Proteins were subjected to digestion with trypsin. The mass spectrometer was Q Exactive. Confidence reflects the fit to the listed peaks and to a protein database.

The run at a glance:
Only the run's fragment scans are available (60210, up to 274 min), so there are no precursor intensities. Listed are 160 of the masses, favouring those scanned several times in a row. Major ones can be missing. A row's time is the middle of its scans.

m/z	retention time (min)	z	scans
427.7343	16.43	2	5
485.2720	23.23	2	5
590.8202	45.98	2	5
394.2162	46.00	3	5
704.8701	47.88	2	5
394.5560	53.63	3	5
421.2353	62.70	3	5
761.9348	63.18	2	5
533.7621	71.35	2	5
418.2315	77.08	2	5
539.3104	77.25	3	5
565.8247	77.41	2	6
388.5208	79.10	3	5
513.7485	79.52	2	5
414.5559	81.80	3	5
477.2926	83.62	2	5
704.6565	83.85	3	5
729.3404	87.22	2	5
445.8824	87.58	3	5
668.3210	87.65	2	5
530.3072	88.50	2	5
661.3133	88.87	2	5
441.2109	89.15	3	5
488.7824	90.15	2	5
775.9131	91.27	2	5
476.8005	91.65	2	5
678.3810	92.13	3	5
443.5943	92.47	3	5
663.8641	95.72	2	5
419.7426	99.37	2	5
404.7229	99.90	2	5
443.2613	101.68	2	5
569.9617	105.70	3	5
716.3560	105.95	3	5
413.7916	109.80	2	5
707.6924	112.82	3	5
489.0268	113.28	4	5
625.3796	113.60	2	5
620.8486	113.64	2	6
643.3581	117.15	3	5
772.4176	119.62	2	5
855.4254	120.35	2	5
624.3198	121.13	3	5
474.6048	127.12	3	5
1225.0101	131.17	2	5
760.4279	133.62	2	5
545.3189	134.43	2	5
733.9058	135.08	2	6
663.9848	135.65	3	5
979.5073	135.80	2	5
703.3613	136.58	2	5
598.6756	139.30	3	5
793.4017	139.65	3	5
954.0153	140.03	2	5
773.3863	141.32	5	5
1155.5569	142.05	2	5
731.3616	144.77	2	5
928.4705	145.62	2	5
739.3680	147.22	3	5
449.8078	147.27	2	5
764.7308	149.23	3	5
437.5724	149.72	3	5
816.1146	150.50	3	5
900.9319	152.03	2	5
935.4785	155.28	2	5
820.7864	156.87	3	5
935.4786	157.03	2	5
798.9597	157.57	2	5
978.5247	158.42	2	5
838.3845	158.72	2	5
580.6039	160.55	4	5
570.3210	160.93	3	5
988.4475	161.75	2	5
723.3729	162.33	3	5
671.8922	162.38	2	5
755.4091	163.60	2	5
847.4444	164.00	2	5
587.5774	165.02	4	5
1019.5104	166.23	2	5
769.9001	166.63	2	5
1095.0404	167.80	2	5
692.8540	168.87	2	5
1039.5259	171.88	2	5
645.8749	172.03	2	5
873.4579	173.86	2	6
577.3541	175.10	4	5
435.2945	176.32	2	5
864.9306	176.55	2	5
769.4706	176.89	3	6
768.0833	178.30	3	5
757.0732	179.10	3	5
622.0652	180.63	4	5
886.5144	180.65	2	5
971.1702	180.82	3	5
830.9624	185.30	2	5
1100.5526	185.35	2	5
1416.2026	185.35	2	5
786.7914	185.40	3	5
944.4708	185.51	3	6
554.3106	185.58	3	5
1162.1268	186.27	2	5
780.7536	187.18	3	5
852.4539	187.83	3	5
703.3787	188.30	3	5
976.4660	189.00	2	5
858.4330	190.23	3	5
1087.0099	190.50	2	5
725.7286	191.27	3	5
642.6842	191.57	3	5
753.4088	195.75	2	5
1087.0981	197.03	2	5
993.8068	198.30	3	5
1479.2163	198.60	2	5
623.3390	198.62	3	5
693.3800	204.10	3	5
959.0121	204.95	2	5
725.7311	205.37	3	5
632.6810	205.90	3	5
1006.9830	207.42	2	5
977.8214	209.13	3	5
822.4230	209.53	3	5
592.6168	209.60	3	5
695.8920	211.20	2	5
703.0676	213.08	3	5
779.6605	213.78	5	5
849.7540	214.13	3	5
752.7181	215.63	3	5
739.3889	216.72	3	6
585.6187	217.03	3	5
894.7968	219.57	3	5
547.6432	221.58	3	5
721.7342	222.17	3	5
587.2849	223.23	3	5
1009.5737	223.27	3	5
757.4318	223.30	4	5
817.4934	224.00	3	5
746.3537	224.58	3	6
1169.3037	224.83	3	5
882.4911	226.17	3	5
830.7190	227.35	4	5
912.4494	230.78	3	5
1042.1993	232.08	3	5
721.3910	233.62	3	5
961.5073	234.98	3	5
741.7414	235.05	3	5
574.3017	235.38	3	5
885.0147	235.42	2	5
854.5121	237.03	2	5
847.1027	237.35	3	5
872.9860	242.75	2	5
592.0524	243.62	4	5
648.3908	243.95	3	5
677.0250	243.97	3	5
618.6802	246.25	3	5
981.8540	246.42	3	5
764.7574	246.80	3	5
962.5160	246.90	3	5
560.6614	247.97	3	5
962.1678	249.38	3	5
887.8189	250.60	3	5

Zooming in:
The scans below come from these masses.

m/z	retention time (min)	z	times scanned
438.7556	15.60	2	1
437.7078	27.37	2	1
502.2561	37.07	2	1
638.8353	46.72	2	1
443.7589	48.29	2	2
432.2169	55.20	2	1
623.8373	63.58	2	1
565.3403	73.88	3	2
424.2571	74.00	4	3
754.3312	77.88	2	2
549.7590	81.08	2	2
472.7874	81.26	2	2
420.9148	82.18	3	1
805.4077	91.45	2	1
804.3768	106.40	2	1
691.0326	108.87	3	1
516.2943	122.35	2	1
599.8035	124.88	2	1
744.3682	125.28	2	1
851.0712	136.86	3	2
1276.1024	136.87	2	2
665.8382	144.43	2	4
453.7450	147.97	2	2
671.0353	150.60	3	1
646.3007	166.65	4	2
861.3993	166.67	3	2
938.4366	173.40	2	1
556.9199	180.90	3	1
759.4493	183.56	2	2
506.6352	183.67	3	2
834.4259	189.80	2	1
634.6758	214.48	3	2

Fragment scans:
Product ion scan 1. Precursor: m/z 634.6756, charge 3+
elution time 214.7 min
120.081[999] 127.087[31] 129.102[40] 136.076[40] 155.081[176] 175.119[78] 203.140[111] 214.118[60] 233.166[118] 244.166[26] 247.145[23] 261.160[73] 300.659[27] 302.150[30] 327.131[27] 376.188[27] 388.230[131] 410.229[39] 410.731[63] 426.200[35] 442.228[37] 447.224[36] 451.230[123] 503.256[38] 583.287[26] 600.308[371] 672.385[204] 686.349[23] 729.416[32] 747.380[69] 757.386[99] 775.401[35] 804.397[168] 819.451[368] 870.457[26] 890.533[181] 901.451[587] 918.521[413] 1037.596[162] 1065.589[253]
Marked peaks:
mz,ion
175.12,y1
388.23,y3
503.26,y4
600.31,y5
300.66,y5(2+)
747.38,y6
804.40,y7
901.45,y8
451.23,y8(2+)
775.40,b8
583.29,y5-NH3
442.23,y8-H2O(2+)
426.20,b5-H2O
686.35,b7-H2O
757.39,b8-H2O
127.09,internal PG-CO
155.08,internal PG
214.12,internal NV
233.17,internal LF-CO
261.16,internal LF
302.15,internal PGF
327.13,internal PDN
376.19,internal DLF
447.22,internal DLFA
120.08,imm. F
Sequences that fit:
#1 AGTVDLFAILPGFPDNVR (confidence 90%)

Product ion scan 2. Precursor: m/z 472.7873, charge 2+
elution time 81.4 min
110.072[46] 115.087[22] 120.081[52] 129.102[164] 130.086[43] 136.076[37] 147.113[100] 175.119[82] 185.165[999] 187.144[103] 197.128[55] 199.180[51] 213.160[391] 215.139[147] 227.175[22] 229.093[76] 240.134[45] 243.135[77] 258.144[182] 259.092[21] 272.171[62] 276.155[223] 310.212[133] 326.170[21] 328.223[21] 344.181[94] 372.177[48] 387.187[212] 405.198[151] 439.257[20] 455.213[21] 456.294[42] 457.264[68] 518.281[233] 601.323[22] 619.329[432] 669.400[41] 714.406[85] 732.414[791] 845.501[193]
Marked peaks:
mz,ion
147.11,y1
276.16,y2
405.20,y3
518.28,y4
619.33,y5
732.41,y6
845.50,y7
213.16,b2
129.10,y1-H2O
130.09,y1-NH3
258.14,y2-H2O
387.19,y3-H2O
601.32,y5-H2O
714.41,y6-H2O
185.17,a2
187.14,internal LT-CO
197.13,internal LT-H2O
199.18,internal LL-CO
215.14,internal LT
227.18,internal LL
243.14,internal IE
259.09,internal EE
310.21,internal LLT-H2O
326.17,internal TIE-H2O
328.22,internal LLT
344.18,internal TIE
372.18,internal IEE
457.26,internal LTIE
Sequences that fit:
#1 VLLTIEEK (confidence 95%)
#2 VLLTLEEK (confidence 5%)

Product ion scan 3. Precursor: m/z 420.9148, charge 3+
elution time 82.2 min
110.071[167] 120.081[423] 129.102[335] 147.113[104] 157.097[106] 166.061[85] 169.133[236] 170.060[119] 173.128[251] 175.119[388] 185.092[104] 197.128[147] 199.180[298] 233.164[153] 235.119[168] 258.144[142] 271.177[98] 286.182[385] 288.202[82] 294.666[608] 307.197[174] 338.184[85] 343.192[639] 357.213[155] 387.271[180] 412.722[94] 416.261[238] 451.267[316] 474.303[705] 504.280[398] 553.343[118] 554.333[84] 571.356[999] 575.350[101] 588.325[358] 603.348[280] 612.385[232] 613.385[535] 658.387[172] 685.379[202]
Marked peaks:
mz,ion
175.12,y1
288.20,y2
387.27,y3
474.30,y4
571.36,y5
286.18,y5(2+)
658.39,y6
258.14,b2
357.21,b3
504.28,b4
603.35,b5
271.18,y2-NH3
553.34,y5-H2O
554.33,y5-NH3
157.10,internal SP-CO
185.09,internal SP
120.08,imm. F
Sequences that fit:
#1 KEVFVSPSVLR (confidence 99%)

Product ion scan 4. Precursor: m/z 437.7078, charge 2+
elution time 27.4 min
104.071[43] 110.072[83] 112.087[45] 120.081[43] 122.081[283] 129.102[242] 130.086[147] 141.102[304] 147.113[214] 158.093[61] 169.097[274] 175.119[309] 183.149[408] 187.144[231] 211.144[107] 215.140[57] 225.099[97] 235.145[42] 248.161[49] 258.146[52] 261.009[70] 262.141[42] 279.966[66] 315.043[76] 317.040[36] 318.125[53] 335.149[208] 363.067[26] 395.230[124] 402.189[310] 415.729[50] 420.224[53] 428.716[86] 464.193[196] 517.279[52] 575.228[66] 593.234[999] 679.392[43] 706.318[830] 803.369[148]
Marked peaks:
mz,ion
175.12,y1
335.15,y2
464.19,y3
593.23,y4
706.32,y5
803.37,y6
402.19,y6(2+)
169.10,b2
158.09,y1-NH3
318.13,y2-NH3
575.23,y4-H2O
141.10,a2
183.15,internal PI-CO
211.14,internal PI
112.09,imm. R-NH3
Sequences that fit:
#1 APIEEC(+57.02)R (confidence 99%)

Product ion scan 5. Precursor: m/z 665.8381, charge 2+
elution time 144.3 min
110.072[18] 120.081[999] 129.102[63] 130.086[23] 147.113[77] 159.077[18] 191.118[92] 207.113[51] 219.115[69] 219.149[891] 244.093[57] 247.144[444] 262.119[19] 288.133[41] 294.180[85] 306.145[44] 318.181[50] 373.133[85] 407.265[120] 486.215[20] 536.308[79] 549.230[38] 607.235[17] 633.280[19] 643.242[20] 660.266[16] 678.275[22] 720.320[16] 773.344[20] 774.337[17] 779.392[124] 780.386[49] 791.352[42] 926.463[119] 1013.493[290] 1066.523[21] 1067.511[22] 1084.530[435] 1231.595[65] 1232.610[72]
Marked peaks:
mz,ion
147.11,y1
294.18,y2
407.27,y3
536.31,y4
779.39,y6
926.46,y7
1013.49,y8
1084.53,y9
1231.60,y10
247.14,b2
318.18,b3
129.10,y1-H2O
130.09,y1-NH3
1066.52,y9-H2O
1067.51,y9-NH3
219.15,a2
159.08,internal AS
191.12,internal FA-CO
219.12,internal FA
244.09,internal NE
262.12,internal FN
288.13,internal FAS-H2O
306.15,internal FAS
373.13,internal NEE
120.08,imm. F
Sequences that fit:
#1 VFASFNEELFK (confidence 99%)

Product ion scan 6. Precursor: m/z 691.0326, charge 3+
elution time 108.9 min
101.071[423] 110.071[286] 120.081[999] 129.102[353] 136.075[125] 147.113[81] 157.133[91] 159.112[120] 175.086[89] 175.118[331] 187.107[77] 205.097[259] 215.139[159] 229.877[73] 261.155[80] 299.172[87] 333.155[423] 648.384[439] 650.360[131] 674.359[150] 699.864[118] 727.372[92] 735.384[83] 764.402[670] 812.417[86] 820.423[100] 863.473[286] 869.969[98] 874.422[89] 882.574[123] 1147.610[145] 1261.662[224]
Marked peaks:
mz,ion
175.12,y1
650.36,y5
764.40,y6
863.47,y7
1147.61,y10
1261.66,y11
699.86,y12(2+)
735.38,y13(2+)
869.97,y16(2+)
205.10,b2
333.16,b3
299.17,internal QVA
101.07,imm. Q
110.07,imm. H
120.08,imm. F
136.08,imm. Y
Sequences that fit:
#1 FGQVAVAHNGNLVNYQALR (confidence 99%)

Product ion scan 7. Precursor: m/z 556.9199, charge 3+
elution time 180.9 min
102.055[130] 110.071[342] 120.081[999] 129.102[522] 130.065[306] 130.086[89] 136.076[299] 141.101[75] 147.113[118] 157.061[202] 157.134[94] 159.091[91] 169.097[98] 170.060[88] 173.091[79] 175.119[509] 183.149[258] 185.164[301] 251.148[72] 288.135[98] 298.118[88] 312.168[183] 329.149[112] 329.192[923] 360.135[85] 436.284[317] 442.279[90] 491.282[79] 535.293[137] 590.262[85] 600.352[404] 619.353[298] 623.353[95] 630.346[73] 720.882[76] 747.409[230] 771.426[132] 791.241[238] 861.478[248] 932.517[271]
Marked peaks: no ion series assigned
Sequences that fit: unknown

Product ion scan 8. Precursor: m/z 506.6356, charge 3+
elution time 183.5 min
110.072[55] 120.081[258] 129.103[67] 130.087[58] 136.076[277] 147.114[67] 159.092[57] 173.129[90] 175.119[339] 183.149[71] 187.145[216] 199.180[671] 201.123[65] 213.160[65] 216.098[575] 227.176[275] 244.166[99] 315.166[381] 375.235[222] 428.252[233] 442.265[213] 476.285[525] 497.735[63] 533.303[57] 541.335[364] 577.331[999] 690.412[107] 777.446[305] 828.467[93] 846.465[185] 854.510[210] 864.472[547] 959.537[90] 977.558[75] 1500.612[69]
Marked peaks:
mz,ion
175.12,y1
375.24,y3
476.29,y4
577.33,y5
690.41,y6
777.45,y7
864.47,y8
977.56,y9
227.18,b2
442.27,b4
541.34,b5
828.47,b8
846.47,y8-H2O
959.54,y9-H2O
199.18,a2
173.13,internal IS-CO
201.12,internal IS
213.16,internal VI
216.10,internal SQ
315.17,internal SQV
428.25,internal ISQV
Sequences that fit:
#1 LISQVISSLTTSLR (confidence 99%)

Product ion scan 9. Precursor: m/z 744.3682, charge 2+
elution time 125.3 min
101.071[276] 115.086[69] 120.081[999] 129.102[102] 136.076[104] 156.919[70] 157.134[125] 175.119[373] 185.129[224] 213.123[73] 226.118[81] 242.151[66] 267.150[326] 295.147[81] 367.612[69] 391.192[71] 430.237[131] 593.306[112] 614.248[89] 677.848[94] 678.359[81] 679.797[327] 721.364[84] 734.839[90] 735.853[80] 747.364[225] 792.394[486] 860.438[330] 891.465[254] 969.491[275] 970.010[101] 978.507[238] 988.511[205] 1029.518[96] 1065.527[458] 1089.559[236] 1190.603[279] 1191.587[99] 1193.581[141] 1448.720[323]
Marked peaks:
mz,ion
175.12,y1
593.31,y5
721.36,y6
792.39,y7
891.47,y8
978.51,y9
1065.53,y10
1193.58,y11
295.15,b2
267.15,a2
735.85,parent-NH3(2+)
101.07,imm. Q
120.08,imm. F
Sequences that fit:
#1 FFQSSVAQAFAER (confidence 99%)

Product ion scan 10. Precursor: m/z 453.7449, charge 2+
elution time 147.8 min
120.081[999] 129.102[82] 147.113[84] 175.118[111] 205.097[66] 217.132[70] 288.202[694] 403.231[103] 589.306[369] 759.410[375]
Marked peaks:
mz,ion
175.12,y1
288.20,y2
403.23,y3
589.31,y4
759.41,y6
205.10,b2
120.08,imm. F
Sequences that fit:
#1 FGIWDLR (confidence 99%)

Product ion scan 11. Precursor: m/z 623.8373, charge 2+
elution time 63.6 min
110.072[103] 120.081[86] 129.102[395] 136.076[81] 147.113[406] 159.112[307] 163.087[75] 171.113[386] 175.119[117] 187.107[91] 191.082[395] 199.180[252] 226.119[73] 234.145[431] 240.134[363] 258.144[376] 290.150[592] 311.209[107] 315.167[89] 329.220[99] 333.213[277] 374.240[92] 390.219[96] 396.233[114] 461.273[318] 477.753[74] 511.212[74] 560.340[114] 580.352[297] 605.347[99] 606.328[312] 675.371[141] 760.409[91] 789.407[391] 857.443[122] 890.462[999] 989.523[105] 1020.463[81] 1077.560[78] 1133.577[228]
Marked peaks:
mz,ion
147.11,y1
374.24,y4
461.27,y5
560.34,y6
675.37,y7
789.41,y8
890.46,y9
989.52,y10
1133.58,y12
171.11,b2
258.14,b3
129.10,y1-H2O
240.13,b3-H2O
159.11,internal SV-CO
187.11,internal SV
315.17,internal VTN
Sequences that fit:
#1 LGSVTNDVSGAVK (confidence 99%)

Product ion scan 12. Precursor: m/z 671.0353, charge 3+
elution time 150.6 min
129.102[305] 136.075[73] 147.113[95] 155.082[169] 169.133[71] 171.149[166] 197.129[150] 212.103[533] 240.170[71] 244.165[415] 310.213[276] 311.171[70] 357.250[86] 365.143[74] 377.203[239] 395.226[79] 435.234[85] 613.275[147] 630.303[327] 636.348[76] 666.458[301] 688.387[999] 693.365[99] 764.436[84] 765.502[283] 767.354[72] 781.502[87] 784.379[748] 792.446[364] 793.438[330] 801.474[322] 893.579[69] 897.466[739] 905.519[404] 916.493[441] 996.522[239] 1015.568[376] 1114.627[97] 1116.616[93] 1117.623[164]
Marked peaks:
mz,ion
147.11,y1
377.20,y3
688.39,y6
801.47,y7
916.49,y8
1015.57,y9
1114.63,y10
630.30,b5
784.38,b7
897.47,b8
996.52,b9
129.10,y1-H2O
613.28,b5-NH3
767.35,b7-NH3
155.08,internal PG
Sequences that fit:
#1 KNC(+57.02)NLPGIVVDLPTLTEK (confidence 99%)

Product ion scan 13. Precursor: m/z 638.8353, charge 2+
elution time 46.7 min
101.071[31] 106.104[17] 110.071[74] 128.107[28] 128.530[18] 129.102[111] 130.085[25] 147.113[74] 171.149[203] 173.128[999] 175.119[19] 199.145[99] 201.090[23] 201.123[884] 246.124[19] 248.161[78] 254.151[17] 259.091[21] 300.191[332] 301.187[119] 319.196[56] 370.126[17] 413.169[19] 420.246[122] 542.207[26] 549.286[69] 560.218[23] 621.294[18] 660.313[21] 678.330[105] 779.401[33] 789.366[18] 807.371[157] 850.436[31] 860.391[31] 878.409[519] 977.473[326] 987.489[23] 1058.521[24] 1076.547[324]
Marked peaks:
mz,ion
147.11,y1
248.16,y2
319.20,y3
878.41,y8
977.47,y9
1076.55,y10
201.12,b2
300.19,b3
129.10,y1-H2O
130.09,y1-NH3
301.19,y3-H2O
860.39,y8-H2O
173.13,a2
171.15,internal VV-CO
199.15,internal VV
259.09,internal EE
Sequences that fit:
#1 TVVVTEEEAATK (confidence 99%)

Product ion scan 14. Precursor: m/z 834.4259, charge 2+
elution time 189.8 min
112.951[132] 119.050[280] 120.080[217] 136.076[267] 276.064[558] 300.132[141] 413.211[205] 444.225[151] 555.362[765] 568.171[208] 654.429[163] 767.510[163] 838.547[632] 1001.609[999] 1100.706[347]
Marked peaks:
mz,ion
555.36,y5
654.43,y6
767.51,y7
838.55,y8
1001.61,y9
276.06,b2
568.17,b4
136.08,imm. Y
Sequences that fit:
#1 DC(+57.02)YEVYALVPGLLR (confidence 99%)

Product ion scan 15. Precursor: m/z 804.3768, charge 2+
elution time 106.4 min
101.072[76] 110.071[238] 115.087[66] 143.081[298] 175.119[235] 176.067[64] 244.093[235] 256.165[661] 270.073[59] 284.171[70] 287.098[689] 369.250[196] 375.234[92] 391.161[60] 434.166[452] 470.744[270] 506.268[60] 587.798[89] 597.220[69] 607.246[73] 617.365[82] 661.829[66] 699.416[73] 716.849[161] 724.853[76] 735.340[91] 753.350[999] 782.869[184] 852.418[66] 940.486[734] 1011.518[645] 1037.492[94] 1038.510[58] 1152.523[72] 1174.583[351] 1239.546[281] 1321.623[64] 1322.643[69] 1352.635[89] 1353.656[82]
Marked peaks:
mz,ion
175.12,y1
375.23,y3
617.37,y5
940.49,y8
470.74,y8(2+)
1011.52,y9
506.27,y9(2+)
1174.58,y10
587.80,y10(2+)
287.10,b2
434.17,b3
597.22,b4
716.85,y12-NH3(2+)
270.07,b2-NH3
101.07,imm. Q
110.07,imm. H
Sequences that fit:
#1 (+43.01)-DQFYAHGEIESIR (confidence 75%)

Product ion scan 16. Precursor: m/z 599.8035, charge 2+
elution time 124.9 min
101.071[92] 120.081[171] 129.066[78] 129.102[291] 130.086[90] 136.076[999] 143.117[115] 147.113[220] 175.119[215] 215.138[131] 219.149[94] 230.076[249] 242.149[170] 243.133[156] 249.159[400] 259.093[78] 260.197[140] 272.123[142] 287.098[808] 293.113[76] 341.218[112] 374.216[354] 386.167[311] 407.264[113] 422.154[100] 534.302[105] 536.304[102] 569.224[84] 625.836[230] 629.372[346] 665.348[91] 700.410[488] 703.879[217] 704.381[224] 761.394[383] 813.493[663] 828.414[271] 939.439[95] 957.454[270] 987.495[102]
Marked peaks:
mz,ion
147.11,y1
260.20,y2
407.26,y3
536.30,y4
665.35,y5
828.41,y6
957.45,y7
129.07,b2
242.15,b3
129.10,y1-H2O
130.09,y1-NH3
939.44,y7-H2O
101.07,a2
422.15,internal EYE
569.22,internal YEEF
120.08,imm. F
136.08,imm. Y
Sequences that fit:
#1 GAIEYEEFLK (confidence 99%)

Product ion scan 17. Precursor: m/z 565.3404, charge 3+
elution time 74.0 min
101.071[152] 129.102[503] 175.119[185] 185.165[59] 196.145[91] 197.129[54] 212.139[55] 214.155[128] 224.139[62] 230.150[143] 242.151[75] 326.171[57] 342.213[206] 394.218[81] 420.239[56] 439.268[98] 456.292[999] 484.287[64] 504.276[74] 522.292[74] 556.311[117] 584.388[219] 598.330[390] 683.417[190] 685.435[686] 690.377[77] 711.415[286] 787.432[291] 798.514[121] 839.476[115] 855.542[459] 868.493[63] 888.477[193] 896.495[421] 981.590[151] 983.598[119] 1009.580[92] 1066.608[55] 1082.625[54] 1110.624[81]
Marked peaks:
mz,ion
175.12,y1
456.29,y4
584.39,y5
685.44,y6
798.51,y7
855.54,y8
983.60,y9
484.29,b4
598.33,b5
711.42,b6
839.48,b7
420.24,b7(2+)
896.50,b8
1009.58,b9
1110.62,b10
342.21,y3-NH3
439.27,y4-NH3
185.17,a2
683.42,a6
981.59,a9
1082.63,a10
212.14,internal TK-H2O
230.15,internal TK
101.07,imm. Q
Sequences that fit:
#1 VLRDNIQGITKPAIR (confidence 99%)
Probably co-isolated: QITPSVLSER [z=2] - b2 242.15, y4 504.28, y6 690.38, y7 787.43, y8 888.48

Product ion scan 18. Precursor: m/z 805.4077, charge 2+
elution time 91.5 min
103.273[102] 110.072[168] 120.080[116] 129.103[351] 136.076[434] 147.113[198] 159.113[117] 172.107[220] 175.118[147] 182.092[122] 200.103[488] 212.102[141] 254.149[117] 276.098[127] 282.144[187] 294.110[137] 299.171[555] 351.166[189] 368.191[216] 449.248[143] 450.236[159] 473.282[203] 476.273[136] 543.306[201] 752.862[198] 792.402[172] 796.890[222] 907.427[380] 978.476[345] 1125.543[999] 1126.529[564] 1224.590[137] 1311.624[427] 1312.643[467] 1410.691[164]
Marked peaks:
mz,ion
147.11,y1
476.27,y4
792.40,y7
907.43,y8
978.48,y9
1125.54,y10
1224.59,y11
1311.62,y12
1410.69,y13
200.10,b2
299.17,b3
129.10,y1-H2O
182.09,b2-H2O
282.14,b3-NH3
368.19,b4-H2O
172.11,a2
796.89,parent-NH3(2+)
120.08,imm. F
Sequences that fit:
#1 QAVSVFADTQSSEIK (confidence 99%)

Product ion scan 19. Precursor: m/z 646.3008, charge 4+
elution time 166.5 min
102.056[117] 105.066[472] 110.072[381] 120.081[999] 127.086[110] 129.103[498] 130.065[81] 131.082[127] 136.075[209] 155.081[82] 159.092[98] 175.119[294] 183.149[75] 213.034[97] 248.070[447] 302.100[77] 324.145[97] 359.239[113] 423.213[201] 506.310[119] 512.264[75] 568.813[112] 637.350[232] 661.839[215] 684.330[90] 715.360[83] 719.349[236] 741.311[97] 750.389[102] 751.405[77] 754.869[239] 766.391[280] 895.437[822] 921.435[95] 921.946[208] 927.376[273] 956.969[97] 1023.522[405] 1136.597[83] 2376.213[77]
Marked peaks:
mz,ion
175.12,y1
359.24,y3
506.31,y4
637.35,y5
766.39,y6
895.44,y7
1023.52,y8
512.26,y8(2+)
1136.60,y9
568.81,y9(2+)
661.84,y11(2+)
719.35,y12(2+)
754.87,y13(2+)
921.44,y16(2+)
956.97,y17(2+)
248.07,b2
741.31,b6
927.38,b8
302.10,internal DGE
324.15,internal WH
423.21,internal VWH
102.06,imm. E
110.07,imm. H
120.08,imm. F
159.09,imm. W
Sequences that fit:
#1 SC(+57.02)VWHAADFADGELKEEMFAIR (confidence 99%)

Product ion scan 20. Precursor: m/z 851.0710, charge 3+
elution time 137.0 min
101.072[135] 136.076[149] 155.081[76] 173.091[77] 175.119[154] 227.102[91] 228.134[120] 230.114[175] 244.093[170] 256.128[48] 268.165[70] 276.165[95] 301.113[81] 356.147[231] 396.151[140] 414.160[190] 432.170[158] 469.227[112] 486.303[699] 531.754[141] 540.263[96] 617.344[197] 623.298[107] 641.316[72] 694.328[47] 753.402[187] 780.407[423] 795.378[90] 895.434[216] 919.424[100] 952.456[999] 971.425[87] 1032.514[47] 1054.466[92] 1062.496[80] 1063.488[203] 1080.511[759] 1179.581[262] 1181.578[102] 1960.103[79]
Marked peaks:
mz,ion
175.12,y1
276.17,y2
486.30,y4
617.34,y5
780.41,y6
895.43,y7
952.46,y8
1080.51,y9
1179.58,y10
244.09,b3
432.17,b5
971.43,b10
1062.50,y9-H2O
1063.49,y9-NH3
531.75,y9-H2O(2+)
414.16,b5-H2O
1054.47,b11-H2O
101.07,a2
155.08,internal AT-H2O
173.09,internal AT
227.10,internal PE
228.13,internal QV
230.11,internal TQ
301.11,internal QGD
356.15,internal PEE
469.23,internal PEEL
540.26,internal PEELA
641.32,internal PEELAT
136.08,imm. Y
Sequences that fit:
#1 AGDSTPEELATATQVQGDYMPITR (confidence 99%)

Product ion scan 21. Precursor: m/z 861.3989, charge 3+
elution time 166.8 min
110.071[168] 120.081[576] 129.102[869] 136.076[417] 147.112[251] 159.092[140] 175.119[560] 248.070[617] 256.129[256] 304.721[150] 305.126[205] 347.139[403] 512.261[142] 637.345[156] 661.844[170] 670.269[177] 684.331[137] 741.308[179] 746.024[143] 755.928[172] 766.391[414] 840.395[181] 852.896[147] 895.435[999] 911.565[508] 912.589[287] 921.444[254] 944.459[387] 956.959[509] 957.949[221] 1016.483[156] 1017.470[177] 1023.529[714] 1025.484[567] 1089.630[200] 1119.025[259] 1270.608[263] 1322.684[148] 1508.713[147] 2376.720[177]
Same neutral mass as scan 19, at another charge and at about the same time. The peaks in common include scan 19's y5, y6, y7, y8, y8(2+), y11(2+), y16(2+) and y17(2+).
Marked peaks:
mz,ion
175.12,y1
637.35,y5
766.39,y6
895.44,y7
1023.53,y8
512.26,y8(2+)
1322.68,y11
661.84,y11(2+)
1508.71,y13
921.44,y16(2+)
956.96,y17(2+)
1025.48,y18(2+)
746.02,y19(3+)
248.07,b2
347.14,b3
670.27,b5
741.31,b6
1016.48,y18-H2O(2+)
110.07,imm. H
120.08,imm. F
159.09,imm. W
Sequences that fit:
#1 SC(+57.02)VWHAADFADGELKEEMFAIR (confidence 99%)

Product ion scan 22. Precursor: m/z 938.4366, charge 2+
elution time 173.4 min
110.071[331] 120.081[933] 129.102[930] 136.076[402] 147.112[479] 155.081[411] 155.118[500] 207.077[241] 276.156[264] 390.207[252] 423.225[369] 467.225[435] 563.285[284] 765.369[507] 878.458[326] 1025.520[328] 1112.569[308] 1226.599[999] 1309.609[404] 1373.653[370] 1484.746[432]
Marked peaks: no ion series assigned
Sequences that fit: unknown

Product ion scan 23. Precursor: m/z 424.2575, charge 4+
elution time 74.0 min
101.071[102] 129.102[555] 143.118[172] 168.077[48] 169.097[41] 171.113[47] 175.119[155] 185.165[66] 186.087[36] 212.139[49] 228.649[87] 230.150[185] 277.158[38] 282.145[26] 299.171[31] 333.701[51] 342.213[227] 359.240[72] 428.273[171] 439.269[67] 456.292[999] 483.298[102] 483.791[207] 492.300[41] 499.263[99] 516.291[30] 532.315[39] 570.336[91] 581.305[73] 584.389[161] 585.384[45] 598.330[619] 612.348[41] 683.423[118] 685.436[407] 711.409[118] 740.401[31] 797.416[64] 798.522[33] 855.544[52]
The same neutral mass as scan 17, at another charge and at about the same time. Recurring here: scan 17's b5, b6, y1, y4, y5, y6, y7 and y8.
Marked peaks:
mz,ion
175.12,y1
359.24,y3
456.29,y4
228.65,y4(2+)
584.39,y5
685.44,y6
798.52,y7
855.54,y8
428.27,y8(2+)
492.30,y9(2+)
532.32,y14(3+)
598.33,b5
711.41,b6
342.21,y3-NH3
439.27,y4-NH3
483.30,y9-H2O(2+)
483.79,y9-NH3(2+)
581.31,b5-NH3
185.17,a2
570.34,a5
683.42,a6
143.12,internal GI-CO
169.10,internal PA
171.11,internal GI
186.09,internal QG
212.14,internal TK-H2O
230.15,internal TK
299.17,internal IQG
499.26,internal LRDN
101.07,imm. Q
Sequences that fit:
#1 VLRDNIQGITKPAIR (confidence 99%)

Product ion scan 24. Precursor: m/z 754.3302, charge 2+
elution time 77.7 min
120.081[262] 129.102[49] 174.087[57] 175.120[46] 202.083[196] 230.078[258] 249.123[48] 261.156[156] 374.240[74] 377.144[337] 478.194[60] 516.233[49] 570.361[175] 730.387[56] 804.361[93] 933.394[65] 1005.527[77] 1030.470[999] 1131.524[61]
Marked peaks:
mz,ion
175.12,y1
1030.47,y8
1131.52,y9
230.08,b2
377.14,b3
478.19,b4
202.08,a2
249.12,internal FT
120.08,imm. F
Sequences that fit:
#1 NDFTPEEEEEIR (confidence 90%)

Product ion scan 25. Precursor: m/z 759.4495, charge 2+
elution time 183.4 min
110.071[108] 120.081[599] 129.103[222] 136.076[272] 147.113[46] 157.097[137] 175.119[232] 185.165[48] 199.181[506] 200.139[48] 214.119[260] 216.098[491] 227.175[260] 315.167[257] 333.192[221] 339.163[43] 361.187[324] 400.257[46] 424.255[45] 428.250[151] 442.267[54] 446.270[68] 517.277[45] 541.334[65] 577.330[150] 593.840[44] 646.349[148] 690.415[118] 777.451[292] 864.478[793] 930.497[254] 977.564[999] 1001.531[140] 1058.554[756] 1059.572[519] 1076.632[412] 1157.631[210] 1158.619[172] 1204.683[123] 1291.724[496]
Same neutral mass as scan 8, at another charge and at about the same time. Shared peaks include scan 8's b4, b5, y1, y5, y6, y7, y8 and y9.
Marked peaks:
mz,ion
175.12,y1
577.33,y5
690.42,y6
777.45,y7
864.48,y8
977.56,y9
1076.63,y10
1204.68,y11
1291.72,y12
227.18,b2
442.27,b4
541.33,b5
593.84,y11-H2O(2+)
424.26,b4-H2O
199.18,a2
216.10,internal SQ
315.17,internal SQV
428.25,internal ISQV
Sequences that fit:
#1 LISQVISSLTTSLR (confidence 99%)

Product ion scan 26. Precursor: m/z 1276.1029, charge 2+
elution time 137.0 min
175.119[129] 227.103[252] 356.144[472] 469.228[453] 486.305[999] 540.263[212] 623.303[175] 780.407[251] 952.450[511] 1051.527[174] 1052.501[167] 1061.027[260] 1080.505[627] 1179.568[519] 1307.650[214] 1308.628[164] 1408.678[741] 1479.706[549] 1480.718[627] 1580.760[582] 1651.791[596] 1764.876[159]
Same neutral mass as scan 20, at another charge and at about the same time. Recurring here: that scan's y1, y4, y6, y8, y9 and y10.
Marked peaks:
mz,ion
175.12,y1
486.31,y4
780.41,y6
952.45,y8
1080.51,y9
1179.57,y10
1307.65,y11
1408.68,y12
1479.71,y13
1580.76,y14
1651.79,y15
1764.88,y16
1051.53,y19-H2O(2+)
356.14,internal PEE
469.23,internal PEEL
540.26,internal PEELA
1480.72,y13 isotope
Sequences that fit:
#1 AGDSTPEELATATQVQGDYMPITR (confidence 99%)

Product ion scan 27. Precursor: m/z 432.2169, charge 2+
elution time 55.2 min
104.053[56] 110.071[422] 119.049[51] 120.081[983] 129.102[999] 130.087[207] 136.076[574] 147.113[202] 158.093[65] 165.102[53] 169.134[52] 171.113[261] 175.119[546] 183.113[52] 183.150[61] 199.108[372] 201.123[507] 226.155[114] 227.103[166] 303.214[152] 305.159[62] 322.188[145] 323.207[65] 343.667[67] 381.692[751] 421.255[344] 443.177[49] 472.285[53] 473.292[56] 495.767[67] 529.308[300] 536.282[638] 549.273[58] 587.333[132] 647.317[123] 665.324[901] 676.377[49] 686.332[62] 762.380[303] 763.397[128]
Marked peaks:
mz,ion
175.12,y1
322.19,y2
421.26,y3
536.28,y4
665.32,y5
762.38,y6
381.69,y6(2+)
199.11,b2
443.18,b4
158.09,y1-NH3
305.16,y2-NH3
647.32,y5-H2O
171.11,a2
227.10,internal PE
120.08,imm. F
Sequences that fit:
#1 TPEDVFR (confidence 99%)

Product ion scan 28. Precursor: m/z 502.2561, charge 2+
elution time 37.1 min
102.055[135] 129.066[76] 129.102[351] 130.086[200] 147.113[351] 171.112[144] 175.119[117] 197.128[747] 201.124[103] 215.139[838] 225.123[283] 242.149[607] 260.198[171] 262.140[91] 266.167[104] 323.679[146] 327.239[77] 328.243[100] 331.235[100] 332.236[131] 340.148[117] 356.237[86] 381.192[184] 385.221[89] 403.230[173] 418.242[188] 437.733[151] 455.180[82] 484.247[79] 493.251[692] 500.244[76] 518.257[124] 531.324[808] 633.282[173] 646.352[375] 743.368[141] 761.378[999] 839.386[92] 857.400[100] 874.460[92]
Marked peaks:
mz,ion
147.11,y1
262.14,y2
418.24,y3
531.32,y4
266.17,y4(2+)
646.35,y5
323.68,y5(2+)
761.38,y6
381.19,y6(2+)
874.46,y7
437.73,y7(2+)
857.40,b7
129.10,y1-H2O
130.09,y1-NH3
743.37,y6-H2O
225.12,b2-H2O
340.15,b3-H2O
455.18,b4-H2O
839.39,b7-H2O
102.06,a1
215.14,a2
493.25,parent-H2O(2+)
385.22,internal DLR
500.24,internal DDLR
Sequences that fit:
#1 ELDDLRDK (confidence 99%)

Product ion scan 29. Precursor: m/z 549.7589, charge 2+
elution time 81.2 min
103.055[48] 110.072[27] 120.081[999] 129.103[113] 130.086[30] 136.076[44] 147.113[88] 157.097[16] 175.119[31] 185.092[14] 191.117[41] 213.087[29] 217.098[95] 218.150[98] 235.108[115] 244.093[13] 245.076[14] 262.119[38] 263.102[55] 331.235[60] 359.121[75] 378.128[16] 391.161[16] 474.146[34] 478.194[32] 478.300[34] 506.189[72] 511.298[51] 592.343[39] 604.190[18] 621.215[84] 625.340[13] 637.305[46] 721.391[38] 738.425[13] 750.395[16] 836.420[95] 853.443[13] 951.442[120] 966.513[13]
Marked peaks:
mz,ion
147.11,y1
218.15,y2
331.24,y3
478.30,y4
592.34,y5
721.39,y6
836.42,y7
951.44,y8
263.10,b2
378.13,b3
621.22,b5
129.10,y1-H2O
130.09,y1-NH3
604.19,b5-NH3
235.11,a2
244.09,internal EN
245.08,internal DE
262.12,internal NF
359.12,internal DEN
391.16,internal ENF
474.15,internal DDEN
506.19,internal DENF
120.08,imm. F
Sequences that fit:
#1 FDDENFIAK (confidence 99%)

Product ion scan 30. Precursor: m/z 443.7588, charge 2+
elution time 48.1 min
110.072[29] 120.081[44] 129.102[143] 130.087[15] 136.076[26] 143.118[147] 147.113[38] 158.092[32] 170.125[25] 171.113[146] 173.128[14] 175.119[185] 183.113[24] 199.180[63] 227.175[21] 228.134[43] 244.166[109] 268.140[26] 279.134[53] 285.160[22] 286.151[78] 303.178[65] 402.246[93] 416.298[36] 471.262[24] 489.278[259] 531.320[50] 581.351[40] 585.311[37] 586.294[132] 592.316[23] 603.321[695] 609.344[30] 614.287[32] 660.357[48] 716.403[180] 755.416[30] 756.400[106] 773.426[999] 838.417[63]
Marked peaks:
mz,ion
175.12,y1
303.18,y2
402.25,y3
489.28,y4
603.32,y5
716.40,y6
773.43,y7
171.11,b2
158.09,y1-NH3
286.15,y2-NH3
471.26,y4-H2O
585.31,y5-H2O
586.29,y5-NH3
755.42,y7-H2O
756.40,y7-NH3
143.12,a2
228.13,internal IN
Sequences that fit:
#1 IGINSVQR (confidence 99%)

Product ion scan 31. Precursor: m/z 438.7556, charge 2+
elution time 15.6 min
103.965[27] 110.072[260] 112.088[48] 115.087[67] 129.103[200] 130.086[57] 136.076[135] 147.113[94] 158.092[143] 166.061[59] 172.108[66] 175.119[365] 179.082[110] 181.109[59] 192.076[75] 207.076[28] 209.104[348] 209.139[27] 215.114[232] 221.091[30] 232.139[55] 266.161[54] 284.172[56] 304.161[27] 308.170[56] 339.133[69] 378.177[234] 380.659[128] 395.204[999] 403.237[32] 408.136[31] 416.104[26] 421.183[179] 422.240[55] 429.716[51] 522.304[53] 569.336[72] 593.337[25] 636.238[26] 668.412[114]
Marked peaks:
mz,ion
147.11,y1
284.17,y2
569.34,y5
668.41,y6
403.24,y7(2+)
209.10,b2
308.17,b3
522.30,b5
593.34,b6
129.10,y1-H2O
130.09,y1-NH3
266.16,y2-H2O
181.11,a2
110.07,imm. H
Sequences that fit:
#1 AHVTLAHK (confidence 99%)

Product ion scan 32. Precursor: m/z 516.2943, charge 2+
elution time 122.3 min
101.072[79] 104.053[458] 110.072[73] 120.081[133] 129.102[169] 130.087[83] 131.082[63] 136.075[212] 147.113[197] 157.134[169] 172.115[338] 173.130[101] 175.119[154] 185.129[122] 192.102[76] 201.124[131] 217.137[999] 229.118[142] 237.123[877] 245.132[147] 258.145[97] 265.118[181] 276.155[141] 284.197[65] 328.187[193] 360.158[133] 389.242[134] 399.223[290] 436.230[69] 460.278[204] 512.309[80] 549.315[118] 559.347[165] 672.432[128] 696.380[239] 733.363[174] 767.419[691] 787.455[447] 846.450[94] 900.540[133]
Marked peaks:
mz,ion
147.11,y1
276.16,y2
389.24,y3
460.28,y4
559.35,y5
672.43,y6
787.46,y7
900.54,y8
245.13,b2
360.16,b3
129.10,y1-H2O
130.09,y1-NH3
258.15,y2-H2O
217.14,a2
157.13,internal AL-CO
185.13,internal AL
201.12,internal LD-CO
229.12,internal LD
284.20,internal IVA
328.19,internal DIV
399.22,internal DIVA
104.05,imm. M
Sequences that fit:
#1 MLDIVALEK (confidence 99%)

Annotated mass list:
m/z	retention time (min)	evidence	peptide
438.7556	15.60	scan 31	AHVTLAHK
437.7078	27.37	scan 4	APIEEC(+57.02)R
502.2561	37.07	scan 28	ELDDLRDK
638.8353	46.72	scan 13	TVVVTEEEAATK
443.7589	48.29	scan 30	IGINSVQR
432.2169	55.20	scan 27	TPEDVFR
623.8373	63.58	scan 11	LGSVTNDVSGAVK
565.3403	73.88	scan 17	VLRDNIQGITKPAIR
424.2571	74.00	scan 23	VLRDNIQGITKPAIR
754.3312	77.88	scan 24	NDFTPEEEEEIR
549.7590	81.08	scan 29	FDDENFIAK
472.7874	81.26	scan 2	VLLTIEEK
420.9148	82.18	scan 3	KEVFVSPSVLR
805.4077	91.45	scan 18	QAVSVFADTQSSEIK
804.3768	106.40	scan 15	(+43.01)-DQFYAHGEIESIR (uncertain)
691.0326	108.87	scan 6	FGQVAVAHNGNLVNYQALR
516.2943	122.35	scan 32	MLDIVALEK
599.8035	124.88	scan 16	GAIEYEEFLK
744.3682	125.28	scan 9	FFQSSVAQAFAER
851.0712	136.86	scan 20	AGDSTPEELATATQVQGDYMPITR
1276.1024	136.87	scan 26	AGDSTPEELATATQVQGDYMPITR
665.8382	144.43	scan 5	VFASFNEELFK
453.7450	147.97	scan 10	FGIWDLR
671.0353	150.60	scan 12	KNC(+57.02)NLPGIVVDLPTLTEK
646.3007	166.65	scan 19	SC(+57.02)VWHAADFADGELKEEMFAIR
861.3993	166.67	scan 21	SC(+57.02)VWHAADFADGELKEEMFAIR
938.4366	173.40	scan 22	not assigned
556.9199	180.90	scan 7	not assigned
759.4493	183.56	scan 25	LISQVISSLTTSLR
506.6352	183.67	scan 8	LISQVISSLTTSLR
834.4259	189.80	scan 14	DC(+57.02)YEVYALVPGLLR
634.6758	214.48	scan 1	AGTVDLFAILPGFPDNVR